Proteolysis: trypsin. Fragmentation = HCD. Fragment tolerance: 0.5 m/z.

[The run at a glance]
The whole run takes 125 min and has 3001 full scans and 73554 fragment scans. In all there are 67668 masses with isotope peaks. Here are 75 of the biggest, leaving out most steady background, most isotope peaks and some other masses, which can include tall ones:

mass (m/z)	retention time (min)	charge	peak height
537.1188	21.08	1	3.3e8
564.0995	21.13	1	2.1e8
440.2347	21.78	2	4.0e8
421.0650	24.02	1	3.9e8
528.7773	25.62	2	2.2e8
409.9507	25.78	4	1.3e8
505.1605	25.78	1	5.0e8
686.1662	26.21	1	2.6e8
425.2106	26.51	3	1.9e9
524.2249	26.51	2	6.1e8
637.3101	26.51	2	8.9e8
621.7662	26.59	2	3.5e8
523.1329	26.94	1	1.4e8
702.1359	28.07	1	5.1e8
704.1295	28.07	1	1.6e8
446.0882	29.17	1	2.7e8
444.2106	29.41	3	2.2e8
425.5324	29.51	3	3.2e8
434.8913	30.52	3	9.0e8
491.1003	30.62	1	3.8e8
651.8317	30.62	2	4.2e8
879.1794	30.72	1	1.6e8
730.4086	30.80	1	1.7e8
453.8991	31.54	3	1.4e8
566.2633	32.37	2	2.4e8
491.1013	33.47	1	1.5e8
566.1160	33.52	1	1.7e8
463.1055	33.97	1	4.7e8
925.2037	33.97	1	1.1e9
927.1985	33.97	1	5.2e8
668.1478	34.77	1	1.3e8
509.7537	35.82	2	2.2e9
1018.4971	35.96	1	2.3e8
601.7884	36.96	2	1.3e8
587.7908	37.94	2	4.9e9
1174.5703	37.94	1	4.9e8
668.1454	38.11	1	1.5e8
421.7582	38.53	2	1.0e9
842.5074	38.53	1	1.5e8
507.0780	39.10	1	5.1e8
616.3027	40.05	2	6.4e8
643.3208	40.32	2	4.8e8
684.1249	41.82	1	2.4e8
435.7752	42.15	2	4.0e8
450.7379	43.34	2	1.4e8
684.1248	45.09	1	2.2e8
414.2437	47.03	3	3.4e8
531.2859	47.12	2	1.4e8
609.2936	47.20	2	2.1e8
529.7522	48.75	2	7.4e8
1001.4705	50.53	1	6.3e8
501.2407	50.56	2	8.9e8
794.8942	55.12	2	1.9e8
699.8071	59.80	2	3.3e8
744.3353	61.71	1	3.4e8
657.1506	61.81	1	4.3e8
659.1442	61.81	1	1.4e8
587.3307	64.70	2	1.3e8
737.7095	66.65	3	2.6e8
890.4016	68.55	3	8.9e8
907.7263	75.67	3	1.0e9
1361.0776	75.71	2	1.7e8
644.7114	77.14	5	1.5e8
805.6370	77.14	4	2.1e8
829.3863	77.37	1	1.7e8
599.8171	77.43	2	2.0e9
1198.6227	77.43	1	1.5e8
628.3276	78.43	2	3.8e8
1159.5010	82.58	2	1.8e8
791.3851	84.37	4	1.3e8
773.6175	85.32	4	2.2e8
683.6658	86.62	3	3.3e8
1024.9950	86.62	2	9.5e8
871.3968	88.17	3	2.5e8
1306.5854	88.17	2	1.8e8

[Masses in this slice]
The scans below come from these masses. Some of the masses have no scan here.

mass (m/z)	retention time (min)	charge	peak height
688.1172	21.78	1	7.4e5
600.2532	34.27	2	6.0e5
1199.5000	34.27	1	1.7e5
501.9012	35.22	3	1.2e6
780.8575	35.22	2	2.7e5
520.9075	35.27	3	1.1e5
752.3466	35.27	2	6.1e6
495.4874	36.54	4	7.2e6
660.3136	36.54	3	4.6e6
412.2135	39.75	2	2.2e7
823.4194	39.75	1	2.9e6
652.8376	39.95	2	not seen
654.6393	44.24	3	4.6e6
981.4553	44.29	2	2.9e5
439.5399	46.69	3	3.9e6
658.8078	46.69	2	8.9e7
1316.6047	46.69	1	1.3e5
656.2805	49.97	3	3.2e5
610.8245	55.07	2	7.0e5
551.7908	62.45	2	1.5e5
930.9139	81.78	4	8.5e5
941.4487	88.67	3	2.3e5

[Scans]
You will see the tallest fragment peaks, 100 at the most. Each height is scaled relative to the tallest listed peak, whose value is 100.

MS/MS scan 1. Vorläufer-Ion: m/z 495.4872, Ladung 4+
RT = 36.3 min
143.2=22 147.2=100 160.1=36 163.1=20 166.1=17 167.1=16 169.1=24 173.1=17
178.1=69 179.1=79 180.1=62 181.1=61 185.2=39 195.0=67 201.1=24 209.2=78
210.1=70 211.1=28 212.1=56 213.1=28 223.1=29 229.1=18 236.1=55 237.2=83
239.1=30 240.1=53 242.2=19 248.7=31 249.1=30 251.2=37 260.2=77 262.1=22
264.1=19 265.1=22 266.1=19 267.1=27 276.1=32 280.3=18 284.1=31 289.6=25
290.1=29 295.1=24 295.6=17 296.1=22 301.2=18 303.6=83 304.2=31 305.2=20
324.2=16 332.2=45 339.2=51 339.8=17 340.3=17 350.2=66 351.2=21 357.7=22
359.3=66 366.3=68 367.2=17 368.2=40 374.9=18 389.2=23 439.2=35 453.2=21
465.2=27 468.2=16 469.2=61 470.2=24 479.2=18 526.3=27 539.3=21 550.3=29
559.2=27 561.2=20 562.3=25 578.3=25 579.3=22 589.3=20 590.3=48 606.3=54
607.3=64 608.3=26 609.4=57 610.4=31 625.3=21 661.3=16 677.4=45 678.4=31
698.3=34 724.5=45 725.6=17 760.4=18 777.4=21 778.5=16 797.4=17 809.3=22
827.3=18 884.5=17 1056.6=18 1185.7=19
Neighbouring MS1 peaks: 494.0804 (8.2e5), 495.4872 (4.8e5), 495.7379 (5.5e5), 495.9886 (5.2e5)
Ions assigned: y1 147.2, a2 229.1, y4++ 248.7, y2 260.2, y3 359.3, b4-H2O 469.2, b10-H2O++ 539.3, b5-H2O 606.3, b5-NH3 607.3, b5-NH3 isotope 608.3, y5 609.4, y5 isotope 610.4, y6 724.5, y6 isotope 725.6, b7-NH3 777.4, y7 884.5, y9 1056.6, y10 1185.7
Call: QQTEHAVEGDC(cam)DIHVLK
Confidence: 0.99

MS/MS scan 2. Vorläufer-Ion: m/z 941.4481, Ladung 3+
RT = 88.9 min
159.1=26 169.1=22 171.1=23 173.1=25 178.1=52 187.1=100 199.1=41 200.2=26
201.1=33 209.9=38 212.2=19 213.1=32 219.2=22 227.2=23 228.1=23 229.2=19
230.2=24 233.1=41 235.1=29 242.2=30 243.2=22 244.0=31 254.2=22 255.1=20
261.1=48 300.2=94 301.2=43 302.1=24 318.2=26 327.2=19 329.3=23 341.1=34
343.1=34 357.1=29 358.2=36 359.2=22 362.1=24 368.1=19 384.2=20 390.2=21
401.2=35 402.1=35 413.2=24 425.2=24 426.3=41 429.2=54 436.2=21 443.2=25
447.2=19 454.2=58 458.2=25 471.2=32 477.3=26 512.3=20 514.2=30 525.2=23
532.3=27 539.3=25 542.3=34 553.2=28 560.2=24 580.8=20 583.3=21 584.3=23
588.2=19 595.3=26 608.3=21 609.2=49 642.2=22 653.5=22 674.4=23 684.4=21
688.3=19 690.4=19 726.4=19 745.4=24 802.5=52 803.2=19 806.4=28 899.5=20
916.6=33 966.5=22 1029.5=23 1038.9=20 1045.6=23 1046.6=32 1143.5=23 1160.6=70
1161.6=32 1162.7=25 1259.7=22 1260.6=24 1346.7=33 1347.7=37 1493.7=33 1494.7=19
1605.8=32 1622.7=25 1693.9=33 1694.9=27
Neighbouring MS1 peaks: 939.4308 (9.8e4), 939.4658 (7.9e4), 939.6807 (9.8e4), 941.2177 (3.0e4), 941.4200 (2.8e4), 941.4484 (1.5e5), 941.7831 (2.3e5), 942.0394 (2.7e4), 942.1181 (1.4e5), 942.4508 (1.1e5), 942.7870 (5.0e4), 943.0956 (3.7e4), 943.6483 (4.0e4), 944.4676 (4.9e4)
Ions assigned: a2 159.1, b2-H2O 169.1, b2 187.1, b3 300.2, y4 390.2, b4 447.2, y5 477.3, b5 560.2, y11++ 580.8, y6 608.3, b6 688.3, y7 745.4, y8 802.5, b8-H2O or y9-NH3 899.5, y9 916.6, y10 1045.6, y11-NH3 1143.5, y11 1160.6, y11 isotope 1161.6, y12 1259.7, y13 1346.7, y14 1493.7, y14 isotope 1494.7, y15 1622.7, y16 1693.9, y16 isotope 1694.9
Call: EGLFLQDNIVAEFSVDENGHMSATAK
Confidence: 0.99

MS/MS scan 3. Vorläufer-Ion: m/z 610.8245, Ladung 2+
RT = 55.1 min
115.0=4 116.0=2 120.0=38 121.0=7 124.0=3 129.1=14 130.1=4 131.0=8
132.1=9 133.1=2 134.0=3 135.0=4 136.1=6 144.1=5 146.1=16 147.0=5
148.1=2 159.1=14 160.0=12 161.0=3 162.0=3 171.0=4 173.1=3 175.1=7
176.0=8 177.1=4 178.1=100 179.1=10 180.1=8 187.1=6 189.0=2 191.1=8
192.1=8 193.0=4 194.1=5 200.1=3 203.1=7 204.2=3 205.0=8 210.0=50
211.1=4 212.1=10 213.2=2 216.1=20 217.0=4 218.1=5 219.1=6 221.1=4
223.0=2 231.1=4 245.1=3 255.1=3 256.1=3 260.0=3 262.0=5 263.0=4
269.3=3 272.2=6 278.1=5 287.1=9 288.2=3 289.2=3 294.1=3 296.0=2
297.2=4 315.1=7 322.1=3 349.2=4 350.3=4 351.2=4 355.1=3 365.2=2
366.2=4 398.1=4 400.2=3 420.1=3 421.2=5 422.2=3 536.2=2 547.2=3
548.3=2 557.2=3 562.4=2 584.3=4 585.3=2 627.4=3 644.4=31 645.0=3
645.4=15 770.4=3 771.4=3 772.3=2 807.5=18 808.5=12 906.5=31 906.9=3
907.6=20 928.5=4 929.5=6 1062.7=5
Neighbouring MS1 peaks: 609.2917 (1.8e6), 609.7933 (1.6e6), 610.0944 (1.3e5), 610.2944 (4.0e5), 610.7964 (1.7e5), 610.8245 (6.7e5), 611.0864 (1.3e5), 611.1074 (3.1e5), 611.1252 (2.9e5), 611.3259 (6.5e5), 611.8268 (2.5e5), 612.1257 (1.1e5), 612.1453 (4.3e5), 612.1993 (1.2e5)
Ions assigned: immonium F 120.0, a2 131.0, immonium Y 136.1, b2 159.1, y1 175.1, b3 216.1, y2 272.2, a4 287.1, b4-H2O 297.2, y3 400.2, y5 644.4, y6 807.5, y6 isotope 808.5, y7 906.5
Call: SAGVVYPFQPR
Confidence: 0.99

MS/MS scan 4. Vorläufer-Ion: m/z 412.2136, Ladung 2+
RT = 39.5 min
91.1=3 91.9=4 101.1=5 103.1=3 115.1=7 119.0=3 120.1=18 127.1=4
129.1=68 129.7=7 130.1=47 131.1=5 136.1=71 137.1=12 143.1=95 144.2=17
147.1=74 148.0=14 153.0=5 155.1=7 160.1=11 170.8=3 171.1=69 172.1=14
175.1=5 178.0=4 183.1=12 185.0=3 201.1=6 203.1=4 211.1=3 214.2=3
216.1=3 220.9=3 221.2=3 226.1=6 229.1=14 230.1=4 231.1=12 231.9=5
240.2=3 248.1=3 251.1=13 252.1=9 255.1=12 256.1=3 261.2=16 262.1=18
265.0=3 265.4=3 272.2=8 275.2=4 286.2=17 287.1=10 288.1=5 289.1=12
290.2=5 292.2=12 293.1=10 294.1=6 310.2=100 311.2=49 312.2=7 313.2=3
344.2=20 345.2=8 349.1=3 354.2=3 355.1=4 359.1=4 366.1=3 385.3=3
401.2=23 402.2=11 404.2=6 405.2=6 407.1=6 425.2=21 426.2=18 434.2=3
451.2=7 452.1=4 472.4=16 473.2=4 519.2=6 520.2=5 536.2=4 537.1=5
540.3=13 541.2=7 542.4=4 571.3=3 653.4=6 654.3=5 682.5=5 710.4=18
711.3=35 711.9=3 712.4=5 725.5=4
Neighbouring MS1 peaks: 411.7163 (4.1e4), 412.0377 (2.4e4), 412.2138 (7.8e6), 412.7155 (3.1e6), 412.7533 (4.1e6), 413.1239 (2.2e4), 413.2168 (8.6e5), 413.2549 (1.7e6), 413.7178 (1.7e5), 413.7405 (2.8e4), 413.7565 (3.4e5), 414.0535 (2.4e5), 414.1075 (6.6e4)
Ions assigned: y1-H2O 129.1, immonium Y 136.1, a2 143.1, y1 147.1, b2-H2O 153.0, b2 171.1, y2-H2O 292.2, y2 310.2, y3 425.2, y4 540.3, y5 653.4, y6 710.4
Call: LGLDDYK
Confidence: 0.99

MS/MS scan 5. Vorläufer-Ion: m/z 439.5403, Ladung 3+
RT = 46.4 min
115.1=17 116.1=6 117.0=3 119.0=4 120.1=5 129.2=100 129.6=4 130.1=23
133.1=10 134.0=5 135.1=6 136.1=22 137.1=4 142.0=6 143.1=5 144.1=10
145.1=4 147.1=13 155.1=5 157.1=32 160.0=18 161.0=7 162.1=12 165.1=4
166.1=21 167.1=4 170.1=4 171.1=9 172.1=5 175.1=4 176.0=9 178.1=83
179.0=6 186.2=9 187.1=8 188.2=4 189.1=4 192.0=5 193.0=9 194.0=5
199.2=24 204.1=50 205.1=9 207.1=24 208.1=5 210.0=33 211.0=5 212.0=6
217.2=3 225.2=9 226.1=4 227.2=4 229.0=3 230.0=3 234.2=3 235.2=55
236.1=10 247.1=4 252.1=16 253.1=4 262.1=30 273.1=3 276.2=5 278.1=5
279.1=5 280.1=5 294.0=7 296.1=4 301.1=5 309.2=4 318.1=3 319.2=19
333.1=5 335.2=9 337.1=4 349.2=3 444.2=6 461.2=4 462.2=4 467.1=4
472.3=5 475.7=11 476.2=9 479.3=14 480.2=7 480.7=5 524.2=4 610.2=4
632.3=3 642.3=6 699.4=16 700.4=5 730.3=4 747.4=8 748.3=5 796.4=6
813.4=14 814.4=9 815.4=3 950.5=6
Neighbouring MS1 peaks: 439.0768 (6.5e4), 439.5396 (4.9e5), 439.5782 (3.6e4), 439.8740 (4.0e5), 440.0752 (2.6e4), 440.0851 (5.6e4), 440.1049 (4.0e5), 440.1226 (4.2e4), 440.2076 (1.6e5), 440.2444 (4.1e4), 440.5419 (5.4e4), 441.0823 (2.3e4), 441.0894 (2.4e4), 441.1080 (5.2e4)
Ions assigned: a1 129.2, b3++ 136.1, y1 147.1, a2 or y2-H2O 186.2, b5++ 193.0, y2 204.1, y7++ 252.1, y4 318.1
Call: RGGGGGSGGGNGGAGGGK
Confidence: 0.85
Close rivals: MGPGERAGGGGDAGK - 0.05

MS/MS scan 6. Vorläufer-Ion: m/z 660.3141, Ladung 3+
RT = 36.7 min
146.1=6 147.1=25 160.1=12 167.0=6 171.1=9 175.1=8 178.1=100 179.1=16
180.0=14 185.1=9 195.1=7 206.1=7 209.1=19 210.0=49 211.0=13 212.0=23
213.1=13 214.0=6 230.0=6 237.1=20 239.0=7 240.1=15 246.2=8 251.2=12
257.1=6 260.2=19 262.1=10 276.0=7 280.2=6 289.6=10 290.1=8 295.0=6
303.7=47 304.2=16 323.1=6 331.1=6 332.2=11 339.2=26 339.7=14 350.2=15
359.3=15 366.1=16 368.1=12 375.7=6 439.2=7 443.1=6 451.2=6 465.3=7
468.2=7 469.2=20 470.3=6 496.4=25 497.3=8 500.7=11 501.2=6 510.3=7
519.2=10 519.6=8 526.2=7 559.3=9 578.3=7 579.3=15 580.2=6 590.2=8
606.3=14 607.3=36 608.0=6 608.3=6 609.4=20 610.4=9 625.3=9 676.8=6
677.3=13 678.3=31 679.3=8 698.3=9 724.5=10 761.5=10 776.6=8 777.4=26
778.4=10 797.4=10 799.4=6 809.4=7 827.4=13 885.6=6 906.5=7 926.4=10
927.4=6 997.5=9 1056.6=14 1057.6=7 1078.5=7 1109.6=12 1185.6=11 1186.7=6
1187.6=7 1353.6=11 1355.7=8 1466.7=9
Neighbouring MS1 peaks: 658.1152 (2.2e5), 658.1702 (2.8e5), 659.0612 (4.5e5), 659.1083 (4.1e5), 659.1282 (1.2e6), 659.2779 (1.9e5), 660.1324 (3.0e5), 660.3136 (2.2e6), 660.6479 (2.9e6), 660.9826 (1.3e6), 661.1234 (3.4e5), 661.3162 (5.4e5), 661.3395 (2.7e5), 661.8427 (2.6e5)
Same neutral mass as scan 1, in a different charge state and at about the same time. Shared peaks include scan 1's y1, y2, y3, y5, y6, y9 and y10.
Ions assigned: y1 147.1, b2-H2O 239.0, b2-NH3 240.1, b2 257.1, y2 260.2, b5-H2O++ 303.7, y3 359.3, b4-H2O 469.2, b4-H2O isotope 470.3, y4 496.4, y4 isotope 497.3, y8++ 500.7, b5-NH3 607.3, y5 609.4, y5 isotope 610.4, b12-H2O++ 676.8, y12++ 678.3, y6 724.5, b7-NH3 777.4, b7-NH3 isotope 778.4, y16++ 926.4, y9 1056.6, y9 isotope 1057.6, b10-NH3 1078.5, y10 1185.6, y10 isotope 1186.7, y12 1355.7
Call: QQTEHAVEGDC(cam)DIHVLK
Confidence: 0.99

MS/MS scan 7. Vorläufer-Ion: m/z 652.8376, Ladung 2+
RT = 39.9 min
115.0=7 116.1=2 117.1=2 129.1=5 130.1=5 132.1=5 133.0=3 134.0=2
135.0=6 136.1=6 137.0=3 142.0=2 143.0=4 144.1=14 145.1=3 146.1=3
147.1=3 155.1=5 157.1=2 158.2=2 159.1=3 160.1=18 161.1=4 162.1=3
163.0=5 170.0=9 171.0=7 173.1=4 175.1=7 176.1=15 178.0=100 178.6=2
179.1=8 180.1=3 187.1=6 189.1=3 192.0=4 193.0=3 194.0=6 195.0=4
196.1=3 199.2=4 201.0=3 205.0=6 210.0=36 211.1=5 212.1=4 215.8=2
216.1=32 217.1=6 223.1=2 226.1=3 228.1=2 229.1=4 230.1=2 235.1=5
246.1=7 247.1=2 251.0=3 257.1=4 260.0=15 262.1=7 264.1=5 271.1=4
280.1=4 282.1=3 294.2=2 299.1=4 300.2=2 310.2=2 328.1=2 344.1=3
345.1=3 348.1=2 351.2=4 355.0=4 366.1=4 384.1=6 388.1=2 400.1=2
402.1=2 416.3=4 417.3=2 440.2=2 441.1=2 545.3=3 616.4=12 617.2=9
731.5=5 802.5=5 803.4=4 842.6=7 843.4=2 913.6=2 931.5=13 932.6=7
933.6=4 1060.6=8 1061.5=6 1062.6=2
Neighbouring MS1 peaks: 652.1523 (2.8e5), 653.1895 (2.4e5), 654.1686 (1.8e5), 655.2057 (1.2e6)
Ions assigned: y1-H2O 157.1, y1 175.1, y2-NH3 229.1, y2 246.1, b2 260.0, y3-NH3 328.1, a3 388.1, y5 545.3
Call: MQRRMGEAVAR
Confidence: 0.90

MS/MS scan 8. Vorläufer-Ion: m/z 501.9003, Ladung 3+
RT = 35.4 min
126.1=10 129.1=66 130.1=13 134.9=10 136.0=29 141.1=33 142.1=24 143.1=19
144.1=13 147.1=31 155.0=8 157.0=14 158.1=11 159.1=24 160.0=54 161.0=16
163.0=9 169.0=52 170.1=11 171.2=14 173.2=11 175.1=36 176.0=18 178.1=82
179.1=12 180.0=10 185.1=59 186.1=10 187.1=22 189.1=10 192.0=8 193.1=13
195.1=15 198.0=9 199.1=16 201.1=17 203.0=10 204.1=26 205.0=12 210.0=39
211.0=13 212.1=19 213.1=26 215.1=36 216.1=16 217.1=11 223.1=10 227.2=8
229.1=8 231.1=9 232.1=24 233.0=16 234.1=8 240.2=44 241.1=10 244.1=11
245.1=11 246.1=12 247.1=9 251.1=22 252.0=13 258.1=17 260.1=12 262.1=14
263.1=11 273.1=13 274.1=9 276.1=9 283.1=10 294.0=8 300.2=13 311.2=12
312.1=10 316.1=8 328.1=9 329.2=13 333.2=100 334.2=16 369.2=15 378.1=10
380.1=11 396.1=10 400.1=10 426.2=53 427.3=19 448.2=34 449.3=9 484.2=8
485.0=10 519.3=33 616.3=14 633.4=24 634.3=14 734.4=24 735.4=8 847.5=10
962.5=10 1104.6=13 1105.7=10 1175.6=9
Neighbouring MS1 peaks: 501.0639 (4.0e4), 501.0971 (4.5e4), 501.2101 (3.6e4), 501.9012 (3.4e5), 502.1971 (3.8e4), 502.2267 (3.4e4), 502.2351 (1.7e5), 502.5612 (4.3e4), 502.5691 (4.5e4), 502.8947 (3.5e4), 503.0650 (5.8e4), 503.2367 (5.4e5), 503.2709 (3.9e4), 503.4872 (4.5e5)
Ions assigned: b2 129.1, y1 175.1, a3 204.1, b3 232.1, y2-H2O 258.1, y2 276.1, b4-H2O 311.2, b4 or b8++ 329.2, y3 333.2, b5 400.1, y4 448.2, y4 isotope 449.3, y5 519.3, y6-NH3 616.3, y6 633.4, y7 734.4, y7 isotope 735.4, y8 847.5, y9 962.5, y11 1104.6, y11 isotope 1105.7, y12 1175.6
Call: GACPAAADLTNADGTR
Confidence: 0.99

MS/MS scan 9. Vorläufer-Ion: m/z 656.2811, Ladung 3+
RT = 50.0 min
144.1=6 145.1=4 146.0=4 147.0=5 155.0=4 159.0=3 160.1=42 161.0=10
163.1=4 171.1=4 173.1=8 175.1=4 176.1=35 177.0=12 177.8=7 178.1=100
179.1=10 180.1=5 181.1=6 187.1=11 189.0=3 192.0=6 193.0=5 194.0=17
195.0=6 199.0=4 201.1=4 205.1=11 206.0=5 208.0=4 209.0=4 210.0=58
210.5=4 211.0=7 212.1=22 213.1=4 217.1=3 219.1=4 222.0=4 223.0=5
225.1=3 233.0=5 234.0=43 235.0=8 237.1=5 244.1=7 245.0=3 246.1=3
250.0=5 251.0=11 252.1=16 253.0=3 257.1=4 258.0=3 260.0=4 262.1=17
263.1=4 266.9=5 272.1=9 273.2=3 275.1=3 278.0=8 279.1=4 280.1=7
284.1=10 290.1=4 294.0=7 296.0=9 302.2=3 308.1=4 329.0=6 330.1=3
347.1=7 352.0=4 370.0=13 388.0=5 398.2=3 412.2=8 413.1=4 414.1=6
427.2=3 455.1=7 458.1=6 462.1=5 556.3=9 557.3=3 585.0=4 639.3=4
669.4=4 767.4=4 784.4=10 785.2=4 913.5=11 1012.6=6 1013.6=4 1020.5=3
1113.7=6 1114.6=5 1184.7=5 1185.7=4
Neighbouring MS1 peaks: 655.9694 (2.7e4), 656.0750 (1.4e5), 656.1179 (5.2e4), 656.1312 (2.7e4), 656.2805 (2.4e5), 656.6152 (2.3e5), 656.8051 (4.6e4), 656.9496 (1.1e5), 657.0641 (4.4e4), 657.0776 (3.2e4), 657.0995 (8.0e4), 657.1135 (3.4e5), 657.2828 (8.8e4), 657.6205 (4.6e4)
Ions assigned: y1 147.0, a2 262.1, b2-H2O 272.1, y2 275.1, b2 290.1, b3 347.1, y3 412.2, y5 556.3, y6 669.4, y7 784.4, y7 isotope 785.2, y8 913.5, y9 1012.6, y9 isotope 1013.6, y10 1113.7, y10 isotope 1114.6, y11 1184.7, y11 isotope 1185.7
Call: EC(cam)GEC(cam)FATVEDLGSHQK
Confidence: 0.90

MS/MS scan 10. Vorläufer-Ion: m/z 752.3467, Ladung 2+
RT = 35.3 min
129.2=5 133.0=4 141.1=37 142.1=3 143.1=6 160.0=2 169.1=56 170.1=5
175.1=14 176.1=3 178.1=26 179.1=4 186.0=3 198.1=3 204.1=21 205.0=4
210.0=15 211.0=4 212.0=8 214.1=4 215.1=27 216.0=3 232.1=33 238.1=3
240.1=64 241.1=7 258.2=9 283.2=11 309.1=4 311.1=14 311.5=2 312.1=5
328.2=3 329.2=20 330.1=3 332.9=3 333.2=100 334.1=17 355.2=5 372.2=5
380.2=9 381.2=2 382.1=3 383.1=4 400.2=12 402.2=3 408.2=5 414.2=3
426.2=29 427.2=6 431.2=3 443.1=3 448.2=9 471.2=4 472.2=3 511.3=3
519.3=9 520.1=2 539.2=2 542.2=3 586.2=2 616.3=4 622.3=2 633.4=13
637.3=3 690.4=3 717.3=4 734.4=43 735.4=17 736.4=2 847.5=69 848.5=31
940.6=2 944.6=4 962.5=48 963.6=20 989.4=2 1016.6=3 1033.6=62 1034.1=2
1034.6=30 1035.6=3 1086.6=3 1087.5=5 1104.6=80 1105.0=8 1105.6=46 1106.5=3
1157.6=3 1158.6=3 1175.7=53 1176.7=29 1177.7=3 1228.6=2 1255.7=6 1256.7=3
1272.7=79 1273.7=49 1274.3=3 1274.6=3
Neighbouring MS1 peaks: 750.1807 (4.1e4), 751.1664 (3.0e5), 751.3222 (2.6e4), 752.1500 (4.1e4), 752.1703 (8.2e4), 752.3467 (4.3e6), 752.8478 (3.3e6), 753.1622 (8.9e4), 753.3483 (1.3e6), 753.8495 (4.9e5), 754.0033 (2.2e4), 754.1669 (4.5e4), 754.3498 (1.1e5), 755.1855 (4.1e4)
The same neutral mass as scan 8, at another charge and at about the same time. Recurring here: scan 8's y4, y5, y6, y7, y8, y9, y11 and y12.
Ions assigned: b2 129.2, y1 175.1, a3 204.1, b3-H2O 214.1, b3 232.1, y2-H2O 258.2, b4-H2O 311.1, b4 329.2, y3 333.2, a5 372.2, b5 400.2, y4 448.2, b6 471.2, y5 519.3, y5 isotope 520.1, b7 542.2, y6-NH3 616.3, y6 633.4, y7 734.4, y7 isotope 735.4, y8 847.5, y8 isotope 848.5, y9-H2O 944.6, y9 962.5, y9 isotope 963.6, y10-NH3 1016.6, y10 1033.6, y11-H2O 1086.6, y11-NH3 1087.5, y11 1104.6, y12-H2O 1157.6, y12-NH3 1158.6, y12 1175.7, y12 isotope 1176.7, b14 1228.6, y13-NH3 1255.7, y13-NH3 isotope 1256.7, y13 1272.7, y13 isotope 1273.7
Call: GACPAAADLTNADGTR
Confidence: 0.99

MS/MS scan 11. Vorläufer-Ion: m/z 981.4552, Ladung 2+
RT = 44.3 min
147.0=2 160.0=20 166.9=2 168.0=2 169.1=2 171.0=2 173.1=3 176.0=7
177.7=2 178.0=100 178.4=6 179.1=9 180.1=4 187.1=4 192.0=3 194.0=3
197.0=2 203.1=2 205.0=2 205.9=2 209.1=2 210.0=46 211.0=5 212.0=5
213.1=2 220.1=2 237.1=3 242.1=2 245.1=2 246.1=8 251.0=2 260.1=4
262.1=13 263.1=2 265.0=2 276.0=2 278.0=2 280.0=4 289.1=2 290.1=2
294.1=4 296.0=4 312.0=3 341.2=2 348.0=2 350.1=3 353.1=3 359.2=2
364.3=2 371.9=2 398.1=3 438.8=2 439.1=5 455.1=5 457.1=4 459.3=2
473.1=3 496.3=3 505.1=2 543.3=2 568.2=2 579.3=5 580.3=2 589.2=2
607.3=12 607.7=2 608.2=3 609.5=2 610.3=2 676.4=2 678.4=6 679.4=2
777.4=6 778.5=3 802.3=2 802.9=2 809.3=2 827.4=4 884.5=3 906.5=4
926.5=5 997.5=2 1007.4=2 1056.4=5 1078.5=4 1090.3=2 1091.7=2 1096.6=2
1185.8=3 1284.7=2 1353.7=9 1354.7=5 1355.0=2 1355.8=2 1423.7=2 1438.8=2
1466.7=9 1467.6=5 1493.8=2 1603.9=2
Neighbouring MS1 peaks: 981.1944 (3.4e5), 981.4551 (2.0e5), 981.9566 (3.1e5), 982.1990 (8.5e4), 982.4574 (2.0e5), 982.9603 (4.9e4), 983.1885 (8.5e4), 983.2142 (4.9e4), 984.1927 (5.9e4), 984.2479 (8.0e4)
Compared with scan 1, the neutral mass is about 17.02 Da lighter. Recurring here: scan 1's y2, y3, y5 and y7.
Ions assigned: y2 260.1, y3 359.2, y4 496.3, a5 579.3, b5 607.3, y5 609.5, b6 678.4, b6 isotope 679.4, b7 777.4, b7 isotope 778.5, y7 884.5, b8 906.5, b10 1078.5, b12 1353.7, b12 isotope 1354.7, b13 1466.7, b13 isotope 1467.6
Call: (pyro)-QQTEHAVEGDC(cam)DIHVLK
Confidence: 0.99

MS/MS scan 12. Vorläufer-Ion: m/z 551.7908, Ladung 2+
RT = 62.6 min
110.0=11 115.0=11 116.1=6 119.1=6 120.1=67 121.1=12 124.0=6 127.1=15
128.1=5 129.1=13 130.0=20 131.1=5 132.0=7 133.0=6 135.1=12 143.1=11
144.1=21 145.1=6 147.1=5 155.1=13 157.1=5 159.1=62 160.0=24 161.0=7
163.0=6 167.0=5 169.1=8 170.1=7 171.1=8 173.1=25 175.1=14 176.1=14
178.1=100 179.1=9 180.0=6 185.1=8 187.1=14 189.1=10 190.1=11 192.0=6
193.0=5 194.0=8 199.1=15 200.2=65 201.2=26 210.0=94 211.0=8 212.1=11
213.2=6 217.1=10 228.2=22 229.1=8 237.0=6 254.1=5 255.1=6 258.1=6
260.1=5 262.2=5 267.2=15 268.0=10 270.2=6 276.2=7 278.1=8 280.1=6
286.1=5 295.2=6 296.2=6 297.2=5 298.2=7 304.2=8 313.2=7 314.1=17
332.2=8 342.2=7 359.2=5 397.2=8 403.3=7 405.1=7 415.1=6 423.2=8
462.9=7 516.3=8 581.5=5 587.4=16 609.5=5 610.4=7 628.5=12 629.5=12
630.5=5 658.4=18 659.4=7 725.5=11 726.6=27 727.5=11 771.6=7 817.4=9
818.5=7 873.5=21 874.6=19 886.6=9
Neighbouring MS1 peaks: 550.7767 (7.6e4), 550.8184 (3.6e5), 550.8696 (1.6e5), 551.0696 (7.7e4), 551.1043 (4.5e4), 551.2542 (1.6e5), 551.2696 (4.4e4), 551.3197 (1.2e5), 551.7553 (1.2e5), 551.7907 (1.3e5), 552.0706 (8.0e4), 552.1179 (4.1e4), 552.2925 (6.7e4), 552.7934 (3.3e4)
Ions assigned: y1-H2O 157.1, y1 175.1, a2 189.1, b2-H2O 199.1, b2 217.1, b3-H2O 314.1, b3 332.2, b5 516.3, y5 587.4, y6 658.4, y6 isotope 659.4, y8 886.6
Call: DTDLAVLAER
Confidence: 0.85
Close rivals: another sequence or form - 0.15

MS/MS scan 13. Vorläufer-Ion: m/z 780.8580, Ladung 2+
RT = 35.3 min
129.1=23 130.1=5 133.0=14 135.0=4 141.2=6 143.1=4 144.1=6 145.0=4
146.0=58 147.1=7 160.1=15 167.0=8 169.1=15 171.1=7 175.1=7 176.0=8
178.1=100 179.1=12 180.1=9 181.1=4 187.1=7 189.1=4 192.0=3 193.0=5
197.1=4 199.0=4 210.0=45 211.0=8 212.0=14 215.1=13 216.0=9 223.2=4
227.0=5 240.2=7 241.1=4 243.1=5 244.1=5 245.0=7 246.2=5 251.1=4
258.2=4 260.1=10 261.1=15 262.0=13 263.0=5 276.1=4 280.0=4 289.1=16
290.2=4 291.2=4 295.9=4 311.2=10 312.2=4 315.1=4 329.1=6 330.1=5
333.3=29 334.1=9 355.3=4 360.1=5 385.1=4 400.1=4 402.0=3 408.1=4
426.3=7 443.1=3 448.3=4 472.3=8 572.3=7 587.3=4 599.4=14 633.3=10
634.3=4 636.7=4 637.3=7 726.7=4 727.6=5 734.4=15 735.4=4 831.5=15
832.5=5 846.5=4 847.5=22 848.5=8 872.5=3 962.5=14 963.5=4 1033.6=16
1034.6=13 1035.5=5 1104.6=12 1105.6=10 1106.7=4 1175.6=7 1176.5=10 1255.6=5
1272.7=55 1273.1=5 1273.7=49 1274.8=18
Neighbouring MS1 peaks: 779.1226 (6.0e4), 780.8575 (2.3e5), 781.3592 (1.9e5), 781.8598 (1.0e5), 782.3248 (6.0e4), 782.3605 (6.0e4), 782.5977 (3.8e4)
Against scan 8, this peptide measures about 57.02 Da heavier. Recurring here: that scan's y3, y4, y6, y7, y8, y9, y11 and y12. Shifted by that mass: scan 8's b3 to 289.1.
Ions assigned: b2 129.1, y1 175.1, a3 261.1, b3 289.1, y3 333.3, y4 448.3, b7 599.4, y6 633.3, y6 isotope 634.3, y7 734.4, y7 isotope 735.4, y8 847.5, y8 isotope 848.5, y9 962.5, y9 isotope 963.5, y10 1033.6, y11 1104.6, y11 isotope 1105.6, y12 1175.6, y13-NH3 1255.6, y13 1272.7
Call: GAC(cam)PAAADLTNADGTR
Confidence: 0.99

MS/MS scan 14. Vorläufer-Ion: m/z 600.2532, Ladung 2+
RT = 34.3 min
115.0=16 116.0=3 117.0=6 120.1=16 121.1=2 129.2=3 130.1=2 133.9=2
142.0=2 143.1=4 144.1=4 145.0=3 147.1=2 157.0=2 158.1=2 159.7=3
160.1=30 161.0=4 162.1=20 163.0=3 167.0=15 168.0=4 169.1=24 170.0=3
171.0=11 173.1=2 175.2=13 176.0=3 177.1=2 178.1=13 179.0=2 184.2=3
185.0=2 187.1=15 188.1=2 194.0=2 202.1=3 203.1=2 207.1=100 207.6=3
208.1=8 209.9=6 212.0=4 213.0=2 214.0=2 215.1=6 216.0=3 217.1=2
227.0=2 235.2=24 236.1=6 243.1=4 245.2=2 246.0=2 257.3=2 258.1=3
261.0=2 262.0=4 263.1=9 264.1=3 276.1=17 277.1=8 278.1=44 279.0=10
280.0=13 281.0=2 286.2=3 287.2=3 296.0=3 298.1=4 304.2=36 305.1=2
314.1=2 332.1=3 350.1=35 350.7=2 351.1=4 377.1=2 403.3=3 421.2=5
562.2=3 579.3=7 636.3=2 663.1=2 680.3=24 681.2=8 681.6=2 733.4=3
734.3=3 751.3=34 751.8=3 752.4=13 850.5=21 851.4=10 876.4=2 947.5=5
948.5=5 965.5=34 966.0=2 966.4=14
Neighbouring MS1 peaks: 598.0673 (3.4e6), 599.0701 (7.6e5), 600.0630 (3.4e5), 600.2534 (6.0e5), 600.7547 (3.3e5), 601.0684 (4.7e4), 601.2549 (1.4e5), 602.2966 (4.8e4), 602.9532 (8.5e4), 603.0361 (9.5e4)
Ions assigned: immonium F 120.1, y1 175.2, a2 207.1, b2 235.2, y2-H2O 286.2, y2 304.2, b3 350.1, a4 421.2, y4 579.3, y5 680.3, y5 isotope 681.2, y6-H2O 733.4, y6 751.3, y7 850.5, y7 isotope 851.4, y8-H2O 947.5, y8-NH3 948.5, y8 965.5
Call: SFDVATC(cam)DER
Confidence: 0.99

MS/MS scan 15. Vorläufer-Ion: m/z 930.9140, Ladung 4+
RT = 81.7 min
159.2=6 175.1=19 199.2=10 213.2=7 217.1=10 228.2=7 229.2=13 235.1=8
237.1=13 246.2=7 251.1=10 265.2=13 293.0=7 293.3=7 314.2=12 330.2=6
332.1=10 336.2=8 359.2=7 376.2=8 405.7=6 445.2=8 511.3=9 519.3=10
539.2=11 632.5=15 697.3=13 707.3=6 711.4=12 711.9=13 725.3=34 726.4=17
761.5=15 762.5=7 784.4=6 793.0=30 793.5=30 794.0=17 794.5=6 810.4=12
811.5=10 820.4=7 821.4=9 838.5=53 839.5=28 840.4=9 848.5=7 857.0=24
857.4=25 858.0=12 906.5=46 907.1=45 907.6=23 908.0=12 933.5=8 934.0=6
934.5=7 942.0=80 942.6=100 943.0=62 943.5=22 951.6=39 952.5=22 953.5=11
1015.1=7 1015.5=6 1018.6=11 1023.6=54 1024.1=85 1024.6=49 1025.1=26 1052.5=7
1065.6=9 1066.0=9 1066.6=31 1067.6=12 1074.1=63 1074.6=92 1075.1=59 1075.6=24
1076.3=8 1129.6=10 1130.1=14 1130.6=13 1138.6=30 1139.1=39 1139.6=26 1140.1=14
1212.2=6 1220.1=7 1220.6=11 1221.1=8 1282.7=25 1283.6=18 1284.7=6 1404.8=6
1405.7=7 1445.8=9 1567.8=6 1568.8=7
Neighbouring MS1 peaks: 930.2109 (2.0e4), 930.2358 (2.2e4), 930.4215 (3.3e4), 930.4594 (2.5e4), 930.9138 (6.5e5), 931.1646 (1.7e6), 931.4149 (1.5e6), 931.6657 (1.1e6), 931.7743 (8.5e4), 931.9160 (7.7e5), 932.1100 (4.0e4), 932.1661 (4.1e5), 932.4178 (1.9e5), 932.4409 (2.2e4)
Ions assigned: nothing assigned
Call: no reliable match

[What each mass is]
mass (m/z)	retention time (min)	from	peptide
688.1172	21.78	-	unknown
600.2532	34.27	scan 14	SFDVATC(cam)DER
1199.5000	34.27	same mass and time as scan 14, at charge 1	SFDVATC(cam)DER
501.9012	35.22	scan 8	GACPAAADLTNADGTR
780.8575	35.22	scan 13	GAC(cam)PAAADLTNADGTR
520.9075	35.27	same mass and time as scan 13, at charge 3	GAC(cam)PAAADLTNADGTR
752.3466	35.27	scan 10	GACPAAADLTNADGTR
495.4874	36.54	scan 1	QQTEHAVEGDC(cam)DIHVLK
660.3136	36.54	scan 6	QQTEHAVEGDC(cam)DIHVLK
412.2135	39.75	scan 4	LGLDDYK
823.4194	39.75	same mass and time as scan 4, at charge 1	LGLDDYK
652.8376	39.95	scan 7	MQRRMGEAVAR
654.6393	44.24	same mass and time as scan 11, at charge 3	(pyro)-QQTEHAVEGDC(cam)DIHVLK
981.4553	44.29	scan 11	(pyro)-QQTEHAVEGDC(cam)DIHVLK
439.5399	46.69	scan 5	RGGGGGSGGGNGGAGGGK
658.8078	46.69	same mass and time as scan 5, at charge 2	RGGGGGSGGGNGGAGGGK
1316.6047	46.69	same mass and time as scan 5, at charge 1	RGGGGGSGGGNGGAGGGK
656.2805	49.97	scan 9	EC(cam)GEC(cam)FATVEDLGSHQK
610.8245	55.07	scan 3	SAGVVYPFQPR
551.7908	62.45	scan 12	DTDLAVLAER
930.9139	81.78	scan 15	unknown
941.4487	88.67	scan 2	EGLFLQDNIVAEFSVDENGHMSATAK